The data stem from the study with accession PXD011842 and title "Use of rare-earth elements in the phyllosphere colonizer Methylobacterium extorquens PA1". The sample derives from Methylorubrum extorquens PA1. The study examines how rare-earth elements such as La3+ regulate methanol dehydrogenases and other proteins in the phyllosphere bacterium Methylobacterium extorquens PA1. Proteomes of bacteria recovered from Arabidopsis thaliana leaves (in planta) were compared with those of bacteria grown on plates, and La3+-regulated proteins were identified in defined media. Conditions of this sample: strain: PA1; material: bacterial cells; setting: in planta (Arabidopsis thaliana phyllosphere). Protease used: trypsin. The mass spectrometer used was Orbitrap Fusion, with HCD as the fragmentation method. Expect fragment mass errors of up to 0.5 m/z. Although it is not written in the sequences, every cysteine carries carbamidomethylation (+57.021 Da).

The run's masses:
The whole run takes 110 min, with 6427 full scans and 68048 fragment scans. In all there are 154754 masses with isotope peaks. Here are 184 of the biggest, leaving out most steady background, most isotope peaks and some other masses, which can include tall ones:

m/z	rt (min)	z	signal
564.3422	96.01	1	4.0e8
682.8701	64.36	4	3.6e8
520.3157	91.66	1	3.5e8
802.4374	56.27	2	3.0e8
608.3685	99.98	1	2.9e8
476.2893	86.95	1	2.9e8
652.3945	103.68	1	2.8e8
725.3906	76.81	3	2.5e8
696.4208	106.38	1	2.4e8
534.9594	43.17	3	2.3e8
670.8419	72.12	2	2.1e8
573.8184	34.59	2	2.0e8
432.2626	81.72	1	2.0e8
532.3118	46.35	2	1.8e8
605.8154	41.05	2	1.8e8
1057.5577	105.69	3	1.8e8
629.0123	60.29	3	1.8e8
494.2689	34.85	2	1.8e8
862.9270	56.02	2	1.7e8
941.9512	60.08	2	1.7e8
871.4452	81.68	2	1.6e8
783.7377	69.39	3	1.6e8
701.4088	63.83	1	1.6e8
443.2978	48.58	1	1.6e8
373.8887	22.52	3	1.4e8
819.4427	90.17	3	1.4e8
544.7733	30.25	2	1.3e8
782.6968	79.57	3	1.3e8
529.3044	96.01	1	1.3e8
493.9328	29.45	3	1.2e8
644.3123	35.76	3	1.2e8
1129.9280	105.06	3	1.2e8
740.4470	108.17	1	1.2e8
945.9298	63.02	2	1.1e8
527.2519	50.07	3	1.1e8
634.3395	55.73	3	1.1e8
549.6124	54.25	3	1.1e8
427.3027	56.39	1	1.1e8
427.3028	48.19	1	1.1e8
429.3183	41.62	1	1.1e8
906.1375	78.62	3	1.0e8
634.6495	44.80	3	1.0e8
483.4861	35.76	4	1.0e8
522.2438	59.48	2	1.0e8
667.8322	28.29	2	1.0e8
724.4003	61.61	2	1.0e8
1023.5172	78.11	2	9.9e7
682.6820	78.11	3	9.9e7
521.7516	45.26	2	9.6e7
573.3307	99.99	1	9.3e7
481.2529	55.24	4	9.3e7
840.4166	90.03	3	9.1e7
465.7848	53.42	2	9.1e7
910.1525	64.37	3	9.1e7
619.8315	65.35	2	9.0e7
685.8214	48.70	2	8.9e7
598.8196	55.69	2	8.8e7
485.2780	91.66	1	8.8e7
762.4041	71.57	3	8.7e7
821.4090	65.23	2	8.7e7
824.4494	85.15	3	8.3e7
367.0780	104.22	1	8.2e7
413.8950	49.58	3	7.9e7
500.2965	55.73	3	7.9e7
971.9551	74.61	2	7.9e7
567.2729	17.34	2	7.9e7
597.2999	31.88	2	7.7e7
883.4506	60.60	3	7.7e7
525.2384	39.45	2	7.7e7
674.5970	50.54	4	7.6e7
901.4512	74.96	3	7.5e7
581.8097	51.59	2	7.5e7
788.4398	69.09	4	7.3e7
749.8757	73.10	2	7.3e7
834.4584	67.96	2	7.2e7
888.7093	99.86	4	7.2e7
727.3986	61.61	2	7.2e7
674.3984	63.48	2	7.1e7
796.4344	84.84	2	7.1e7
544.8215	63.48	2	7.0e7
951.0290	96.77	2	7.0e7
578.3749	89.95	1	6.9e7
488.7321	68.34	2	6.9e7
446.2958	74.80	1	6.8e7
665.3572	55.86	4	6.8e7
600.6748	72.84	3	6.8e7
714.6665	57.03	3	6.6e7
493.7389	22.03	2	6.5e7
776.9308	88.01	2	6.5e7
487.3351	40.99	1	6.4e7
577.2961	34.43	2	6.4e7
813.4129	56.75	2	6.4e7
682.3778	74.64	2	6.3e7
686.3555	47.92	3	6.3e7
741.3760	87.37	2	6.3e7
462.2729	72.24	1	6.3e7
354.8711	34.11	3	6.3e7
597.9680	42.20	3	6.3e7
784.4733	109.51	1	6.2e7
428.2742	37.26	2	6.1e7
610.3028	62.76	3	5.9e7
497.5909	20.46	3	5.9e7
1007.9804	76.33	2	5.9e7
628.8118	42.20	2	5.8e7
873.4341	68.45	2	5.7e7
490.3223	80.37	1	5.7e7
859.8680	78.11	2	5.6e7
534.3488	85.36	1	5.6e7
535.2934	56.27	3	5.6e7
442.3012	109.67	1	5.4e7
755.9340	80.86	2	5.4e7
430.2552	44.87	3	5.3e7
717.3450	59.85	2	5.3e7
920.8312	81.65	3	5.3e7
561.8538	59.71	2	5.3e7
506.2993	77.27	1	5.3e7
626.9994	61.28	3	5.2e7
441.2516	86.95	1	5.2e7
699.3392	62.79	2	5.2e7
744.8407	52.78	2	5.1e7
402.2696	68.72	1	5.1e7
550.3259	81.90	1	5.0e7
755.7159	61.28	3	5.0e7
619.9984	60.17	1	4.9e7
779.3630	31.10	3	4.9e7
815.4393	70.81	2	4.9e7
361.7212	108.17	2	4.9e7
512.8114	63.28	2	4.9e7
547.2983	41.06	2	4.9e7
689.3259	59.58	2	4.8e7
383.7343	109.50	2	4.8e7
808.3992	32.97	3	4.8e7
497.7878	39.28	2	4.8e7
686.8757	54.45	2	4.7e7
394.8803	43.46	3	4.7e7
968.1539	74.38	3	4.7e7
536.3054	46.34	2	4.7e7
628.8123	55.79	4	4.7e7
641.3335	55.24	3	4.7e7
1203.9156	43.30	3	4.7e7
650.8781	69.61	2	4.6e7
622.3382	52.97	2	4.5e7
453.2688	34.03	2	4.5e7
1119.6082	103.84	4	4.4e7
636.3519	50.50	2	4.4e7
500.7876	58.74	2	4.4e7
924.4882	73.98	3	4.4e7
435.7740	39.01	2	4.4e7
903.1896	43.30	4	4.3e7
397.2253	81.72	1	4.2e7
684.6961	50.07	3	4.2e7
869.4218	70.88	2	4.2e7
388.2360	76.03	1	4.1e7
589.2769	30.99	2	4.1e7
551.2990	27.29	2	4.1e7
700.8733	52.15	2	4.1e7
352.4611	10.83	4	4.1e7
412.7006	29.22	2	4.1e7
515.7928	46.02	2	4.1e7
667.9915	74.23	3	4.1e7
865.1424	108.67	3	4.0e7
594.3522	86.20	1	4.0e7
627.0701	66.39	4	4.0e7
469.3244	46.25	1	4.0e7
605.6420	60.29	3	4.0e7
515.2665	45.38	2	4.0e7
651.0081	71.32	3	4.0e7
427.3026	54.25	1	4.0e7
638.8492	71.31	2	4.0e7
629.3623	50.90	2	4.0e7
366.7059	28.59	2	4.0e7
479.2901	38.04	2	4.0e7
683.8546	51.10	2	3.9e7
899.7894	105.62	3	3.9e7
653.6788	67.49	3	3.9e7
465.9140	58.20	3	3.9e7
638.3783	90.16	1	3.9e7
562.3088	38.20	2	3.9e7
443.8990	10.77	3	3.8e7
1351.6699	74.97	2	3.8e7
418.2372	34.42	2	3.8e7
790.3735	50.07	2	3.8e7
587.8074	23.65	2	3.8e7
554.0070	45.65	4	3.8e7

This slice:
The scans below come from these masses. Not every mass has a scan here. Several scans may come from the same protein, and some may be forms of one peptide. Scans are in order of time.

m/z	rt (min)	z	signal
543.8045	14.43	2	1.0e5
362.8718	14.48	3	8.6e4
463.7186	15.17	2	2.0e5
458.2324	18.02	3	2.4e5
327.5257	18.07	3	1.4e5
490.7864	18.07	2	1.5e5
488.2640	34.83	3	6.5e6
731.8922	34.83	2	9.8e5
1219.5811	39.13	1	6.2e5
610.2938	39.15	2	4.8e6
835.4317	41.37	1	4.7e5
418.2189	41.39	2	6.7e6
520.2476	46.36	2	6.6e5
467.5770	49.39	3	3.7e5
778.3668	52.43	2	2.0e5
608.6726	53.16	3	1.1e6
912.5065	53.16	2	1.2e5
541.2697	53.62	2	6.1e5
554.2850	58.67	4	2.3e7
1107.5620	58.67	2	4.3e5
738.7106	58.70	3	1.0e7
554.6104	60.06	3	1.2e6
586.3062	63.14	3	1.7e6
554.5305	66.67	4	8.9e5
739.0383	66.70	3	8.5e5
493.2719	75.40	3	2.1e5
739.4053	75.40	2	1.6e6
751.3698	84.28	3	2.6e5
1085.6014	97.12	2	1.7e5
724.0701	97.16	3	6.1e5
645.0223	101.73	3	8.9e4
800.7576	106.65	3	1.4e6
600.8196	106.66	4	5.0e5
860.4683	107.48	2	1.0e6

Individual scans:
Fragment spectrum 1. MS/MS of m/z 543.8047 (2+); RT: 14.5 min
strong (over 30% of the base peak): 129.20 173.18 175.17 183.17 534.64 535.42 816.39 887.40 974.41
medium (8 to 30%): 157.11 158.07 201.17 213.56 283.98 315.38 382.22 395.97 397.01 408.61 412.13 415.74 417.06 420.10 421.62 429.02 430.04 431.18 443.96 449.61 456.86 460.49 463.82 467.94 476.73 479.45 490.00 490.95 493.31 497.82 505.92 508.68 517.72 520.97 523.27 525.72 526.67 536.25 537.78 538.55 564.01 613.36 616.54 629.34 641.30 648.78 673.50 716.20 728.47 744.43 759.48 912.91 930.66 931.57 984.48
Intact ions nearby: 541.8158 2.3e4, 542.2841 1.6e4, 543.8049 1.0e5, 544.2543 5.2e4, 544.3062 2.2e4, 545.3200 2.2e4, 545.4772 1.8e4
Candidate: RGEASGVALAR
Assignment confidence: 0.99
Assigned peaks:
y1	175.17
prec-H2O^2	534.64
a1	129.20
y10	930.66
b8	728.47
y1-H2O	157.11
y7	673.50
y8	744.43
a3	315.38

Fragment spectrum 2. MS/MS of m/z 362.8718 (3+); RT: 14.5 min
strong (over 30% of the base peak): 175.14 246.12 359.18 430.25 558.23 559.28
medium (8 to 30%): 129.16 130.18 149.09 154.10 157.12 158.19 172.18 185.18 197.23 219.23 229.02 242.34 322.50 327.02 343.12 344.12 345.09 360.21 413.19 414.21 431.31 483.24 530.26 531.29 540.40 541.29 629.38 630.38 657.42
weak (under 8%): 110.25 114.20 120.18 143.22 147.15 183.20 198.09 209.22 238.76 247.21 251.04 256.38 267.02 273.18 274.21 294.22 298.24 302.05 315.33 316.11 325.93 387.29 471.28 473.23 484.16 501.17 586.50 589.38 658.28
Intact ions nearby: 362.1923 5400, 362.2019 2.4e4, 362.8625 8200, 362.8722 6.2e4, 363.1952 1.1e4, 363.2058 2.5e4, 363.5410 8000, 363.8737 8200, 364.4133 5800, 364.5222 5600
Candidate: RGEASGVALAR
Assignment confidence: 0.99
Assigned peaks:
y4	430.25
b6	558.23
y1	175.14
y3	359.18
y2	246.12
b6 isotope	559.28
y1-H2O	157.12
a1	129.16
y4 isotope	431.31
b3	343.12
b4	414.21
b5-H2O	483.24
b7	657.42
y4-NH3	413.19
y3 isotope	360.21
b3^2	172.18
b5	501.17

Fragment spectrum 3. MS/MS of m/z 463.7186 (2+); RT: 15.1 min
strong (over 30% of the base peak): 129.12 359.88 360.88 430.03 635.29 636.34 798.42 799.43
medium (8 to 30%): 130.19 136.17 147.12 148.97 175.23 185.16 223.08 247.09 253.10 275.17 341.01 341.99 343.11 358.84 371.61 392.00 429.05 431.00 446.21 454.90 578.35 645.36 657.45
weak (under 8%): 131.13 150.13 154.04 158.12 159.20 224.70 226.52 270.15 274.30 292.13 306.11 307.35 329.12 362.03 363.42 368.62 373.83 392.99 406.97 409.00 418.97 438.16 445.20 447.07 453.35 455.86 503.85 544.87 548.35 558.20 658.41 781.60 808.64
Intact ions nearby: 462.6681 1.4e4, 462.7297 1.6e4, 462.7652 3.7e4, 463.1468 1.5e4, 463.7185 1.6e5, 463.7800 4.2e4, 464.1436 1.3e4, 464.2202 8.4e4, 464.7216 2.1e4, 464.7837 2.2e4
Candidate: KYGWGCR
Assignment confidence: 0.99
Assigned peaks:
y5	635.29
y6	798.42
y6 isotope	799.43
y5 isotope	636.34
Imm-Y	136.17
y1	175.23
prec-H2O^2	454.90
y4	578.35
b2-NH3	275.17
Imm-W	159.20
y1-NH3	158.12
b2-H2O	274.30

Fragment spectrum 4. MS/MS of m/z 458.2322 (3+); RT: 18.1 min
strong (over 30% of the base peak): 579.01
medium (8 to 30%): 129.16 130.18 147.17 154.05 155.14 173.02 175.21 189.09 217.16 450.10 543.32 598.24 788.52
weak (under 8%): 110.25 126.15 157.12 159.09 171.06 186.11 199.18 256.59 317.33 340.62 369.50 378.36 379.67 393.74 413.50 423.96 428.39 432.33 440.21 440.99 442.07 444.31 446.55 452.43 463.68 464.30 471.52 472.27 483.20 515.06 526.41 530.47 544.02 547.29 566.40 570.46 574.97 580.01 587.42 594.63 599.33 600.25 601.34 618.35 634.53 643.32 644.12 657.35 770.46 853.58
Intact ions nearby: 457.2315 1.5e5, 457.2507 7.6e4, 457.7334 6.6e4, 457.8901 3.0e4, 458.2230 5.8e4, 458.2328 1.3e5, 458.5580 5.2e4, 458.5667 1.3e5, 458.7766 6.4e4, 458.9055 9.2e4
Candidate: SEAGSALREPAER
Assignment confidence: 0.99
Assigned peaks:
y11^2	579.01
y10^2	543.32
a2	189.09
b2	217.16
b4^2	173.02
b7-H2O	598.24
y1	175.21
y12^2	643.32
y4	472.27
y5	601.34
b7-H2O isotope	599.33

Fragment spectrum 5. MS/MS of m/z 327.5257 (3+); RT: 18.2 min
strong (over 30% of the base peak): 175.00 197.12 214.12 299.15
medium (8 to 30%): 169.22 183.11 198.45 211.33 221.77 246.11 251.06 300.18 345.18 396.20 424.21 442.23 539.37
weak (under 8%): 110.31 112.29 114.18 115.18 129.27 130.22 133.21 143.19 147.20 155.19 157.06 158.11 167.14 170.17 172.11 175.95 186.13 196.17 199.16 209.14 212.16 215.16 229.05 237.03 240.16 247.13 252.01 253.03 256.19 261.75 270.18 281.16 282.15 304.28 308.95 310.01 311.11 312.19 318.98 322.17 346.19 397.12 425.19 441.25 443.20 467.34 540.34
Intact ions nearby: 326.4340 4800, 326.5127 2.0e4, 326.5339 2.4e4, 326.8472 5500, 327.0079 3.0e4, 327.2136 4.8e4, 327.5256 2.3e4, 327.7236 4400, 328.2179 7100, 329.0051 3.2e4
Candidate: GRPLDPVAR
Assignment confidence: 0.99
Assigned peaks:
y1	175.00
b2-NH3	197.12
b2	214.12
y4	442.23
y2	246.11
y3	345.18
b5	539.37
y4^2	221.77
b4	424.21
b5 isotope	540.34
y4 isotope	443.20
a2	186.13

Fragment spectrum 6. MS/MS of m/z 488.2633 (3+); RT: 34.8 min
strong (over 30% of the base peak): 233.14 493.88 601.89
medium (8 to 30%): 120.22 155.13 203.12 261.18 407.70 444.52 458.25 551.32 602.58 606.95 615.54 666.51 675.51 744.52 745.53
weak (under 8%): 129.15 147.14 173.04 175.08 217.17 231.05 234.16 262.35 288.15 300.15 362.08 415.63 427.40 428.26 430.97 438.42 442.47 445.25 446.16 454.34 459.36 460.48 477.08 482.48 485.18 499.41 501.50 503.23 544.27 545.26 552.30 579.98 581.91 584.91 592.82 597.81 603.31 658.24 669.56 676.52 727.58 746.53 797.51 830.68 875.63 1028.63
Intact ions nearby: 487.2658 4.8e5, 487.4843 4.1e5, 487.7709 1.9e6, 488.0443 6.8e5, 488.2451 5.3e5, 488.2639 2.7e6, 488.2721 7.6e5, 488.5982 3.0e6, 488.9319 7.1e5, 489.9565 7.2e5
Candidate: LFTDATGAAQGVRR
Assignment confidence: 0.99
Assigned peaks:
y12^2	601.89
y10^2	493.88
a2	233.14
Imm-F	120.22
y13^2	675.51
y13-H2O^2	666.51
y11^2	551.32
y9^2	458.25
b2	261.18
y8^2	407.70
y5	615.54
y1	175.08

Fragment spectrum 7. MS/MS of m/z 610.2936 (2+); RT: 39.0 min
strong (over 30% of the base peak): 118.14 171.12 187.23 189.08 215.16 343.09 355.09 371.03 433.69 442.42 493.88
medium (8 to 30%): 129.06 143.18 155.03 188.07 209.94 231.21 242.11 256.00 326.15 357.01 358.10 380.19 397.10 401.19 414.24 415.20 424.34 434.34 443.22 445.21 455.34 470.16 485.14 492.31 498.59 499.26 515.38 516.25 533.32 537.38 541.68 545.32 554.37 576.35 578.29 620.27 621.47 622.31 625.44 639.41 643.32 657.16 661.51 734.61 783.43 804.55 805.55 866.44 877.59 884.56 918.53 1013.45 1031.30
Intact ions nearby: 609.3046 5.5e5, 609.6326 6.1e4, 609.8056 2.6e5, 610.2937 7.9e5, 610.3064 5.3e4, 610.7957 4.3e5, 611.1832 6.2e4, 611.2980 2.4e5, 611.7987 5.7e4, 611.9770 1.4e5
Candidate: LGAEAGSAGSTEAV
Assignment confidence: 0.99
Assigned peaks:
y2	189.08
y1	118.14
a4	343.09
b5	442.42
b2	171.12
b4	371.03
b8	657.16
a2	143.18
b5-H2O	424.34
b12	1031.30
b10-H2O	783.43
y4-H2O	401.19
b3	242.11
a5	414.24
b12-H2O	1013.45
b6	499.26

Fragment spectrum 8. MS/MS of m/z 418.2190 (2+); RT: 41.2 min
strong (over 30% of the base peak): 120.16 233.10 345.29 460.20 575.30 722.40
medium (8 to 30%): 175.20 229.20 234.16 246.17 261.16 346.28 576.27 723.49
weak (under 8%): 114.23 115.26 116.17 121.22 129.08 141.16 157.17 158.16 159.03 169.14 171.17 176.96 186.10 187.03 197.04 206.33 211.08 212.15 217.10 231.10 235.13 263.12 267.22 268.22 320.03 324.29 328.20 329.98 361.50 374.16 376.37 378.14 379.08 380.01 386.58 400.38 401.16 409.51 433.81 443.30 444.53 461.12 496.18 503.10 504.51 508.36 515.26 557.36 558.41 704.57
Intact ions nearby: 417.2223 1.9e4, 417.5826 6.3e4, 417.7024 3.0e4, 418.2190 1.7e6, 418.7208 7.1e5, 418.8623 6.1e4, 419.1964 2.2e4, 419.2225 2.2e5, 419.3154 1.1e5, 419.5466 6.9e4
Candidate: LFDDVAR
Assignment confidence: 0.99
Assigned peaks:
y5	575.30
Imm-F	120.16
a2	233.10
y3	345.29
y6	722.40
y4	460.20
y5 isotope	576.27
y1	175.20
y2	246.17
b2	261.16
y2-NH3	229.20
y6 isotope	723.49
y4 isotope	461.12
y1-NH3	158.16
y4-NH3	443.30
y3-NH3	328.20
y5-H2O	557.36

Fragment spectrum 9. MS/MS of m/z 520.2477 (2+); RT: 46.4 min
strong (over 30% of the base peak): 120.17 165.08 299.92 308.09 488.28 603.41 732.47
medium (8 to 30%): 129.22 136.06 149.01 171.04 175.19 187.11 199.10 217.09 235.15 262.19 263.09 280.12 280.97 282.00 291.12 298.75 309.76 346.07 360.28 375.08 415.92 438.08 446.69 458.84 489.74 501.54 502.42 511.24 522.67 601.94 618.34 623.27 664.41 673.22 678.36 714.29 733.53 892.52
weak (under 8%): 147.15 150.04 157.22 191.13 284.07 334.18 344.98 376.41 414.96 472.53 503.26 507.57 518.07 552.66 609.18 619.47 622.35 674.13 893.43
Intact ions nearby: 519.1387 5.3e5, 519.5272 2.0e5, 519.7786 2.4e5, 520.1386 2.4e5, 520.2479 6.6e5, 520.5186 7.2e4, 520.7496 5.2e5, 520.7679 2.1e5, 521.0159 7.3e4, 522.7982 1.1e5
Candidate: FCEDLISR
Assignment confidence: 0.99
Assigned peaks:
y6	732.47
y5	603.41
y4	488.28
b2	308.09
y7	892.52
y6 isotope	733.53
y2	262.19
prec-H2O^2	511.24
y1	175.19
a2	280.12
y7 isotope	893.43
y1-H2O	157.22

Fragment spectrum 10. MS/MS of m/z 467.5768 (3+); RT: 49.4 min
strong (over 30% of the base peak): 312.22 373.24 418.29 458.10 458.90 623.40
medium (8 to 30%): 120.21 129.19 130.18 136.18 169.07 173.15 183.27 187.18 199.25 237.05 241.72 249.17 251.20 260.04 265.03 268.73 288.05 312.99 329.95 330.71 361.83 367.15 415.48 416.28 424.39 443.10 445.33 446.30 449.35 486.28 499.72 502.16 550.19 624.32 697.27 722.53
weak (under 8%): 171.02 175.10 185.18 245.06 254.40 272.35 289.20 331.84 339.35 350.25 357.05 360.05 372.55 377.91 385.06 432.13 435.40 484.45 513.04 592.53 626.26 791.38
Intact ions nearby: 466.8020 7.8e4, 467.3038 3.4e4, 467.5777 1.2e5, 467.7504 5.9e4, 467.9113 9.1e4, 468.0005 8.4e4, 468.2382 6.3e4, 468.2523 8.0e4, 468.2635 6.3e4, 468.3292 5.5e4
Candidate: EGDTYIVHLPTR
Assignment confidence: 0.99
Assigned peaks:
b8^2	458.10
y7^2	418.29
y5^2	312.22
y5	623.40
y3	373.24
Imm-Y	136.18
y4	486.28
y6^2	361.83
y8^2	499.72
y6	722.53
b2-H2O	169.07
b8-H2O^2	449.35
y9^2	550.19
y5 isotope	624.32
b2	187.18
y6^3	241.72
b4-H2O	385.06
y1	175.10

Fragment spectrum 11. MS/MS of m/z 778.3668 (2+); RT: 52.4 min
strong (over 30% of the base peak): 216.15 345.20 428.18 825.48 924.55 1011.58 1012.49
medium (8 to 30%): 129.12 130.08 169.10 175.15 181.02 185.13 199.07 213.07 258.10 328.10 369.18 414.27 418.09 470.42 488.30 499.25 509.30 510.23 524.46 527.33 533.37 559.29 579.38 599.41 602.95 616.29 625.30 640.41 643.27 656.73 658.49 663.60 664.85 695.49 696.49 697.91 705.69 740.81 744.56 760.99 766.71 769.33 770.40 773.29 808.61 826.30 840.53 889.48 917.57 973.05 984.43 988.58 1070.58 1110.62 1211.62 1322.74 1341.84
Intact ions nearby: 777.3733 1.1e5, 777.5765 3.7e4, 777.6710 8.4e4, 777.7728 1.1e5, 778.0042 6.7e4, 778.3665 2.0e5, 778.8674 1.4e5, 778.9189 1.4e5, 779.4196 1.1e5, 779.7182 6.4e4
Candidate: SQETVSVEADFTSR
Assignment confidence: 0.99
Assigned peaks:
y9	1011.58
b2	216.15
y7	825.48
b4-H2O	428.18
b3	345.20
y8	924.55
y9 isotope	1012.49
b5-H2O	527.33
y6	696.49
b2-NH3	199.07
y11	1211.62
y10	1110.62
y5	625.30
b3-NH3	328.10
y4	510.23
prec-H2O^2	769.33
y7 isotope	826.30
y12-H2O	1322.74
y1	175.15

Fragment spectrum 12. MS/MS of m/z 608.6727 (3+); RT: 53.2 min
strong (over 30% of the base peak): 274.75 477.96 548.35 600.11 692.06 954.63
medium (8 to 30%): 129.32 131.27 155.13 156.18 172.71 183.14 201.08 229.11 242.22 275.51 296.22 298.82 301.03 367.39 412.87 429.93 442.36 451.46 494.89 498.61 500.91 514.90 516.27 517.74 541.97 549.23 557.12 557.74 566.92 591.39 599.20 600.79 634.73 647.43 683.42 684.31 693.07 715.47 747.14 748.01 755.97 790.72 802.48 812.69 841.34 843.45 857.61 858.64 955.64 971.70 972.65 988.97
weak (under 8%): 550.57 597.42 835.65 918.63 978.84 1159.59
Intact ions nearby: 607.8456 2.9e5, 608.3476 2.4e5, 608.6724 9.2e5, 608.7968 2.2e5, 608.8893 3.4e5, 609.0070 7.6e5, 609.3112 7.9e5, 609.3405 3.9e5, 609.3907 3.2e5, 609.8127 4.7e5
Candidate: EALQNGEKPPLVPIYR
Assignment confidence: 0.99
Assigned peaks:
y4	548.35
y8	954.63
y4^2	274.75
y12^2	692.06
y8^2	477.96
y8 isotope	955.64
y7	857.61
b2	201.08
y13^2	755.97
y5	647.43
y14^2	812.69
y7 isotope	858.64
b3-H2O	296.22
b2-H2O	183.14
b4	442.36
y10-H2O^2	597.42
b11-H2O	1159.59

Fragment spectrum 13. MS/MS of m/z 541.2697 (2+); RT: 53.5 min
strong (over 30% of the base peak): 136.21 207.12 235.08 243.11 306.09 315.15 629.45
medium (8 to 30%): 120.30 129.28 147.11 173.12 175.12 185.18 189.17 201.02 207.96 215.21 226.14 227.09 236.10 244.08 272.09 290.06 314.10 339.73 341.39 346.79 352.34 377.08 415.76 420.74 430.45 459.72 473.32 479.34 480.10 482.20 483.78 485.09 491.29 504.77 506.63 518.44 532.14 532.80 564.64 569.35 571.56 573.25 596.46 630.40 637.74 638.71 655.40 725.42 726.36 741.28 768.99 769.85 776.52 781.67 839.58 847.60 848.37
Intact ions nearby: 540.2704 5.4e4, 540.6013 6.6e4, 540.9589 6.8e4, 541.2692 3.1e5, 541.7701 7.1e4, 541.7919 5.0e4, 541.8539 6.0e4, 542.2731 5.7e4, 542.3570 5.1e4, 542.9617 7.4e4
Candidate: YAAFPLEDR
Assignment confidence: 0.99
Assigned peaks:
y5	629.45
b3	306.09
b2	235.08
y5^2	315.15
a2	207.12
y2	290.06
y6	776.52
y1	175.12
y5 isotope	630.40
y2-H2O	272.09

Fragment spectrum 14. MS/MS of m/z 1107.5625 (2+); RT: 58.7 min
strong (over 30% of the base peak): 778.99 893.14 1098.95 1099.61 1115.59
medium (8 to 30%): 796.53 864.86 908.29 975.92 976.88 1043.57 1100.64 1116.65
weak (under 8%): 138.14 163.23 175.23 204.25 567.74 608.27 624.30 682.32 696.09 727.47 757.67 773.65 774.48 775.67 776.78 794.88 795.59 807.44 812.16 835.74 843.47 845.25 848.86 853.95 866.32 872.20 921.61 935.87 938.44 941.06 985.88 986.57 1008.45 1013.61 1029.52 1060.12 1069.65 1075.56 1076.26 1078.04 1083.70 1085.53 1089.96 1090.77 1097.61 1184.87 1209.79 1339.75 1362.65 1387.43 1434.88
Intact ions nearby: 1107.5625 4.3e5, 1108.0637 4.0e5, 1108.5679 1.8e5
Candidate: NSIDIDREGDTYIVHLPTR
Assignment confidence: 0.98
Assigned peaks:
prec-H2O^2	1098.95
y9	1099.61
y13^2	778.99
y15^2	893.14
b10	1115.59
y9 isotope	1100.64
b15^2	864.86
b10 isotope	1116.65
b7-H2O or b14^2	796.53
b10-H2O	1097.61
y1	175.23
b12-NH3	1362.65

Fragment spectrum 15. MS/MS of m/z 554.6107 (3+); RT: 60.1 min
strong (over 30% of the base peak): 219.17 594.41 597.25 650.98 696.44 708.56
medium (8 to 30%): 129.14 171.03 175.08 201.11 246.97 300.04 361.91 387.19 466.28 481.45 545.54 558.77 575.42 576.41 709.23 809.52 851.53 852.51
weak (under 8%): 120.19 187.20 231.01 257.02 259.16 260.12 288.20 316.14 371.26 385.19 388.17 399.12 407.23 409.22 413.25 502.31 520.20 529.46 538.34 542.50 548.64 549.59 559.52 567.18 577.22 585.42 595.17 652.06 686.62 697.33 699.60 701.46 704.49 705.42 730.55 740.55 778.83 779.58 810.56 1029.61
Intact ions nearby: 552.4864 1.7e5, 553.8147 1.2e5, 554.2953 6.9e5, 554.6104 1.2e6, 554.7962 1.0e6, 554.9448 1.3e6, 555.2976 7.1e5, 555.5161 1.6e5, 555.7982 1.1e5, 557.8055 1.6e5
Candidate: DMDIATREEVDVLR
Assignment confidence: 0.99
Assigned peaks:
y12^2	708.56
y10^2	594.41
y11^2	650.98
a2	219.17
y3	387.19
b2	246.97
b3	361.91
y1	175.08
y9^2	558.77
y4	502.31
y2	288.20
y3 isotope	388.17

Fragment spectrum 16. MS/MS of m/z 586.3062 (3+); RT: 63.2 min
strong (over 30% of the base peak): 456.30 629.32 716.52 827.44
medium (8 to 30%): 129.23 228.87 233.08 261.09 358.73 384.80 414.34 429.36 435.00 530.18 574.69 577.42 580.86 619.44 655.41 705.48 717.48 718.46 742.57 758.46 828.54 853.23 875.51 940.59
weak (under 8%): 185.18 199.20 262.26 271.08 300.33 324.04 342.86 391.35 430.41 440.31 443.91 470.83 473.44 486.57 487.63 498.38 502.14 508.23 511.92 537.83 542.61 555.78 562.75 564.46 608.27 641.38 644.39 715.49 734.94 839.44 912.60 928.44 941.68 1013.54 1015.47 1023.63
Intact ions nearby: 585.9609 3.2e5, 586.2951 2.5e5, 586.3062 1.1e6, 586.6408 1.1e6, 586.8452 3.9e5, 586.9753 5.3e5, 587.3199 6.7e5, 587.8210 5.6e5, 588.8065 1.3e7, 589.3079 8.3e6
Candidate: LAHEGGFDLTPYPALR
Assignment confidence: 0.99
Assigned peaks:
y6	716.52
y4	456.30
b8	827.44
y6^2	358.73
y6 isotope	717.48
b9	940.59
b8^2	414.34
y4^2	228.87
y5	619.44
b8 isotope	828.54
b9^2	470.83
b9 isotope	941.68
b5	508.23
b2	185.18
b10-H2O	1023.63

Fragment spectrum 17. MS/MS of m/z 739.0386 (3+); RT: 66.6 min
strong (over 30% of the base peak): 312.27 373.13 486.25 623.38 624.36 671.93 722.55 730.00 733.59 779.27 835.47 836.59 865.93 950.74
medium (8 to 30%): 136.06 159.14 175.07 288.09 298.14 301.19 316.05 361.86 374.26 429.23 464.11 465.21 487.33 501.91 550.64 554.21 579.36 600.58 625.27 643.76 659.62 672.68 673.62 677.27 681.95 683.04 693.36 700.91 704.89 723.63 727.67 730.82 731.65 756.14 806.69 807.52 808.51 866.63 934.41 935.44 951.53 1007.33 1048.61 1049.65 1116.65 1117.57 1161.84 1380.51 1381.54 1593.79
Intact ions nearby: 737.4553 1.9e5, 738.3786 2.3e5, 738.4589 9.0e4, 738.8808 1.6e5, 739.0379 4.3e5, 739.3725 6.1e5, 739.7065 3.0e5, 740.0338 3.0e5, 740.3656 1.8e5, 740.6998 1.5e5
Against scan 10, this peptide measures about 814.39 Da heavier. The peaks in common include that scan's y1, y3, y4, y5, y5^2, y6 and y9^2.
Candidate: N[Deamidated]SIDIDREGDTYIVHLPTR
Assignment confidence: 0.95
Assigned peaks:
y5	623.38
y16^2	950.74
y5^2	312.27
y6	722.55
y3	373.13
y5 isotope	624.36
y14^2	836.59
y17^3	671.93
y4	486.25
y7	835.47
y13^2	779.27
y6 isotope	723.63
b10	1116.65
Imm-Y	136.06
y9^2	550.64
b12-H2O^2	681.95
b3	316.05
b10 isotope	1117.57
y3 isotope	374.26
b12	1380.51
y1	175.07
y12^2 or y18^3	700.91
y17^2	1007.33
a3	288.09
b3-H2O	298.14

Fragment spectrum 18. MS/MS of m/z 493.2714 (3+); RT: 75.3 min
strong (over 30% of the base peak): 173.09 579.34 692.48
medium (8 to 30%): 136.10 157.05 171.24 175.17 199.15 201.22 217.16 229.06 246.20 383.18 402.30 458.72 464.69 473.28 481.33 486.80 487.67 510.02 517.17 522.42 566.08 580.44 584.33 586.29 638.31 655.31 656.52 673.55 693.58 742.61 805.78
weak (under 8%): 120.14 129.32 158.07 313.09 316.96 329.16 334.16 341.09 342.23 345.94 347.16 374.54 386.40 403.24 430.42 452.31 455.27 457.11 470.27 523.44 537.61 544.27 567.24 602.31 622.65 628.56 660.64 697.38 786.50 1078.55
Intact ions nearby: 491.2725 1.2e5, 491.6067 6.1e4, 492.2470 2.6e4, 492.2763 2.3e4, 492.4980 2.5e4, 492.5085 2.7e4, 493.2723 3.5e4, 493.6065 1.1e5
Candidate: SLAESNAIIGYLAR
Assignment confidence: 0.99
Assigned peaks:
y6	692.48
y5	579.34
a2	173.09
y6 isotope	693.58
b7	673.55
y5 isotope	580.44
b2	201.22
y4	522.42
y1	175.17
b4-H2O	383.18
b6-H2O	584.33
Imm-Y	136.10
y2	246.20
y3-NH3	342.23
b6	602.31
y4 isotope	523.44
b5-H2O	470.27
b8	786.50

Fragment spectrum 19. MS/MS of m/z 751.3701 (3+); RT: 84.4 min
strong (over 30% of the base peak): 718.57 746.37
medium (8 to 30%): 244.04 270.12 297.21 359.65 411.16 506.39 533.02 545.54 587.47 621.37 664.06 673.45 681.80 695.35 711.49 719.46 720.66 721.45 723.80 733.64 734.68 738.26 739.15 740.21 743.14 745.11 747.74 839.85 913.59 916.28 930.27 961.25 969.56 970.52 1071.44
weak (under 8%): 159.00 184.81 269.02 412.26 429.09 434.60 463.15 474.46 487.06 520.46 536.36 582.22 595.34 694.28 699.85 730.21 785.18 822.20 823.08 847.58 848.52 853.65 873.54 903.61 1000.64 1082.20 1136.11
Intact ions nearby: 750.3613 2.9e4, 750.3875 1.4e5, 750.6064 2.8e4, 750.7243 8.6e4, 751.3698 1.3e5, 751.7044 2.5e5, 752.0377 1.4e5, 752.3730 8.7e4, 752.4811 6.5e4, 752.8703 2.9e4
Candidate: QWLFWEQYSHEPYIAVR
Assignment confidence: 0.99
Assigned peaks:
y12^2	746.37
y6	718.57
y15^2	969.56
y13^2	839.85
b3-NH3	411.16
y6 isotope	719.46
y5	621.37
y11^2	681.80
y6^2	359.65
y9	1071.44
b2-H2O	297.21
y7	847.58
Imm-W	159.00
y9^2	536.36
b6-NH3	873.54
b10-H2O^2	694.28

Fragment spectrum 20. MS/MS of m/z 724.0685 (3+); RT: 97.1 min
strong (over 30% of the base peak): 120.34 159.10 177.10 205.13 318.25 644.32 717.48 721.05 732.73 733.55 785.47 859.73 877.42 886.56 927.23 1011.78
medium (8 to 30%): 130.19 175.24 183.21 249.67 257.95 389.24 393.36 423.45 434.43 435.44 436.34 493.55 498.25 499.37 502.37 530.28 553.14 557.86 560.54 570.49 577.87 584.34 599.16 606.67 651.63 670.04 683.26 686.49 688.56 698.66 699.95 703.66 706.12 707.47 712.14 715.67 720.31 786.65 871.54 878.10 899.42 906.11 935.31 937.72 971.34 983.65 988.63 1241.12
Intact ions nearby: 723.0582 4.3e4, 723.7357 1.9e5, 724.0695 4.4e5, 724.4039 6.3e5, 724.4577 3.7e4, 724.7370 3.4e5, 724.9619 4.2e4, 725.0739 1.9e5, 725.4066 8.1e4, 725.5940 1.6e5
Candidate: GFLVLRPIDWSTPADILEK
Assignment confidence: 0.99
Assigned peaks:
y16^2	927.23
y7	785.47
b3	318.25
y15^2	877.42
y8	886.56
Imm-W	159.10
a2	177.10
b2	205.13
b9	1011.78
y7^2	393.36
b6	686.49
b5	530.28
y3	389.24
y17^2	983.65
y6	688.56
y4	502.37
y7 isotope	786.65

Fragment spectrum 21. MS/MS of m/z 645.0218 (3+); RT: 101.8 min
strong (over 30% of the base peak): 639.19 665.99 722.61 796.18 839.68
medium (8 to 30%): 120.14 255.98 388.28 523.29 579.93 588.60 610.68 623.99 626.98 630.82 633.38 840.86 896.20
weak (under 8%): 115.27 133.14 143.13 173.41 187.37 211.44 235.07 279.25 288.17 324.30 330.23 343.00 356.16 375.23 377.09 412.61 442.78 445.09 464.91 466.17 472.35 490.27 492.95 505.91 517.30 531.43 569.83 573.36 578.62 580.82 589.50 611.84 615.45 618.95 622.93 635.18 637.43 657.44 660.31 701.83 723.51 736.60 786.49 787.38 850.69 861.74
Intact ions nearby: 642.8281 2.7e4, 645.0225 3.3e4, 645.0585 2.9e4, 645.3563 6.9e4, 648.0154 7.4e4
Candidate: AAISFLGDLIQTISDRGR
Assignment confidence: 0.99
Assigned peaks:
y15^2	839.68
y12^2	665.99
y13^2	722.61
prec-H2O^3	639.19
y14^2	796.18
y10^2	579.93
y16^2	896.20
y9^2	523.29
Imm-F	120.14
y3	388.28
b3	255.98
b5	490.27
b2	143.13
b7	660.31
y11^2	637.43

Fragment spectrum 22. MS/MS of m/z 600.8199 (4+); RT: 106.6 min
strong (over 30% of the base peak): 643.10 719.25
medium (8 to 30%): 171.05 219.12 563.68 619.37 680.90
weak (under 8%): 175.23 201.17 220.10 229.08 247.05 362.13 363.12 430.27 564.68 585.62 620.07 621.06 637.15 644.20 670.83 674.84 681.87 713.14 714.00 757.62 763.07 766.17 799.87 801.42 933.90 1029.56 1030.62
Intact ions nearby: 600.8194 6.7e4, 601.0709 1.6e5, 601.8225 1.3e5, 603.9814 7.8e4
Candidate: DMDIATREEVDVLRDLVAALR
Assignment confidence: 0.99
Assigned peaks:
y17^3	643.10
y10^2	563.68
a2	219.12
y16^3 or a6	619.37
b3	362.13
b2	247.05
y12^2	670.83
y15^3	585.62
y11^2	621.06
b3 isotope	363.12

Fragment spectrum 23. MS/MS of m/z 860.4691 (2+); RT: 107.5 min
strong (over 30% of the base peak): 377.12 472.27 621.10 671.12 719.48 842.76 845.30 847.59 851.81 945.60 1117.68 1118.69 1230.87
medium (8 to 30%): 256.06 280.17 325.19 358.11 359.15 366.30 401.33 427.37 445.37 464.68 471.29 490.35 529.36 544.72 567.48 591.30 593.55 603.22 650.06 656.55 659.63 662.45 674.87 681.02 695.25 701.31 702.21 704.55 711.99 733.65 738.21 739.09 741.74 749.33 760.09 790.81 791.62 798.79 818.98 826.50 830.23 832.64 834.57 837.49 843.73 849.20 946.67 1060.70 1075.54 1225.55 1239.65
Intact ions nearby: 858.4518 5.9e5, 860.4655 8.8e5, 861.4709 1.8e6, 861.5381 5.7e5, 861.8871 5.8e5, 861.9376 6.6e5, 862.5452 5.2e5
Candidate: AAISFLGDLIQTISDR
Assignment confidence: 0.99
Assigned peaks:
y10	1117.68
prec-H2O^2	851.81
b5-H2O	472.27
y3	377.12
y6	719.48
y10 isotope	1118.69
y11	1230.87
y8	945.60
y3-H2O	359.15
y7	832.64
y4 or b5	490.35
y5	591.30
y8 isotope	946.67
b3	256.06
b4-H2O	325.19
y9	1060.70

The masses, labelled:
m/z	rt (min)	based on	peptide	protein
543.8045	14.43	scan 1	RGEASGVALAR	Malonyl-CoA decarboxylase (A0AAX3WGS2)
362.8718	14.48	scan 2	RGEASGVALAR	Malonyl-CoA decarboxylase (A0AAX3WGS2)
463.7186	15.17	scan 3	KYGWGCR	Uncharacterized protein (A0AAX3WDK3)
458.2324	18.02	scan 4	SEAGSALREPAER	nadA
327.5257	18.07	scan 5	GRPLDPVAR	Malonyl-CoA decarboxylase (A0AAX3WGS2)
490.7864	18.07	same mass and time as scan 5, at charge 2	GRPLDPVAR	Malonyl-CoA decarboxylase (A0AAX3WGS2)
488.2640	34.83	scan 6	LFTDATGAAQGVRR	Accessory factor UbiK family protein (A0A1S1P0E7)
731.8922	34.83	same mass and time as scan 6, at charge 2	LFTDATGAAQGVRR	Accessory factor UbiK family protein (A0A1S1P0E7)
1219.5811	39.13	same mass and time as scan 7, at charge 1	LGAEAGSAGSTEAV	Accessory factor UbiK family protein (A0A1S1P0E7)
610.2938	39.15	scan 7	LGAEAGSAGSTEAV	Accessory factor UbiK family protein (A0A1S1P0E7)
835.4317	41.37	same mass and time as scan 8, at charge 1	LFDDVAR	Accessory factor UbiK family protein (A0A1S1P0E7)
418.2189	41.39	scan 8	LFDDVAR	Accessory factor UbiK family protein (A0A1S1P0E7)
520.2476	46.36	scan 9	FCEDLISR	Malonyl-CoA decarboxylase (A0AAX3WGS2)
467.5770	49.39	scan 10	EGDTYIVHLPTR	SPOR domain-containing protein (A0A1S1P7B6)
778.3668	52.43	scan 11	SQETVSVEADFTSR	SPOR domain-containing protein (A0A1S1P7B6)
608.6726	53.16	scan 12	EALQNGEKPPLVPIYR	Uncharacterized protein (A0AAX3WDK3)
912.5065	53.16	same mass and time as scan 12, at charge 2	EALQNGEKPPLVPIYR	Uncharacterized protein (A0AAX3WDK3)
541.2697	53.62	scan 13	YAAFPLEDR	Malonyl-CoA decarboxylase (A0AAX3WGS2)
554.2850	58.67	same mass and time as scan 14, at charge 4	NSIDIDREGDTYIVHLPTR	SPOR domain-containing protein (A0A1S1P7B6)
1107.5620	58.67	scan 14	NSIDIDREGDTYIVHLPTR	SPOR domain-containing protein (A0A1S1P7B6)
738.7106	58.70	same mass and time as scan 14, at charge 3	NSIDIDREGDTYIVHLPTR	SPOR domain-containing protein (A0A1S1P7B6)
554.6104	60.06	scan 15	DMDIATREEVDVLR	Accessory factor UbiK family protein (A0A1S1P0E7)
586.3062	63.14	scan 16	LAHEGGFDLTPYPALR	Glutathione S-transferase family protein (A0AAX3WLC4)
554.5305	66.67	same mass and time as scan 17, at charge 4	N[Deamidated]SIDIDREGDTYIVHLPTR	SPOR domain-containing protein (A0A1S1P7B6)
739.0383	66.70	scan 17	N[Deamidated]SIDIDREGDTYIVHLPTR	SPOR domain-containing protein (A0A1S1P7B6)
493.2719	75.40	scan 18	SLAESNAIIGYLAR	Glutathione S-transferase family protein (A0AAX3WLC4)
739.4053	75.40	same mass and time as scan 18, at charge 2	SLAESNAIIGYLAR	Glutathione S-transferase family protein (A0AAX3WLC4)
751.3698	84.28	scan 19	QWLFWEQYSHEPYIAVR	Glutathione S-transferase family protein (A0AAX3WLC4)
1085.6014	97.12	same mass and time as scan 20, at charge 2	GFLVLRPIDWSTPADILEK	Malonyl-CoA decarboxylase (A0AAX3WGS2)
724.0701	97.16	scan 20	GFLVLRPIDWSTPADILEK	Malonyl-CoA decarboxylase (A0AAX3WGS2)
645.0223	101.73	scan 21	AAISFLGDLIQTISDRGR	Malonyl-CoA decarboxylase (A0AAX3WGS2)
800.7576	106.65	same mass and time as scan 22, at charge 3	DMDIATREEVDVLRDLVAALR	Accessory factor UbiK family protein (A0A1S1P0E7)
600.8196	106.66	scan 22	DMDIATREEVDVLRDLVAALR	Accessory factor UbiK family protein (A0A1S1P0E7)
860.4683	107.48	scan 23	AAISFLGDLIQTISDR	Malonyl-CoA decarboxylase (A0AAX3WGS2)

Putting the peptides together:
- Scans 1, 2, 5, 9, 13, 20, 21 and 23: 7 peptides of Malonyl-CoA decarboxylase (KEC54_27010, A0AAX3WGS2, Methylorubrum extorquens). These scans cover residues 2-19, 41-59, 65-73, 180-198 and 382-390 of its 469 residues.
- Scans 3 and 12: 2 peptides of Uncharacterized protein (KEC54_19565, A0AAX3WDK3, Methylorubrum extorquens). These scans cover residues 46-52 and 76-91 of its 114 residues.
- Scans 6, 7, 8, 15 and 22: 5 peptides of Accessory factor UbiK family protein (BK022_25400, A0A1S1P0E7, Methylorubrum extorquens). These scans cover residues 7-27, 43-63 and 80-93 of its 93 residues.
- Scans 10, 11, 14 and 17: 3 peptides of SPOR domain-containing protein (BK022_16450, A0A1S1P7B6, Methylorubrum extorquens). These scans cover residues 2-15 and 33-51 of its 107 residues.
- Scans 16, 18 and 19: 3 peptides of Glutathione S-transferase family protein (KEC54_13020, A0AAX3WLC4, Methylorubrum extorquens). These scans cover residues 63-76, 93-109 and 166-181 of its 195 residues.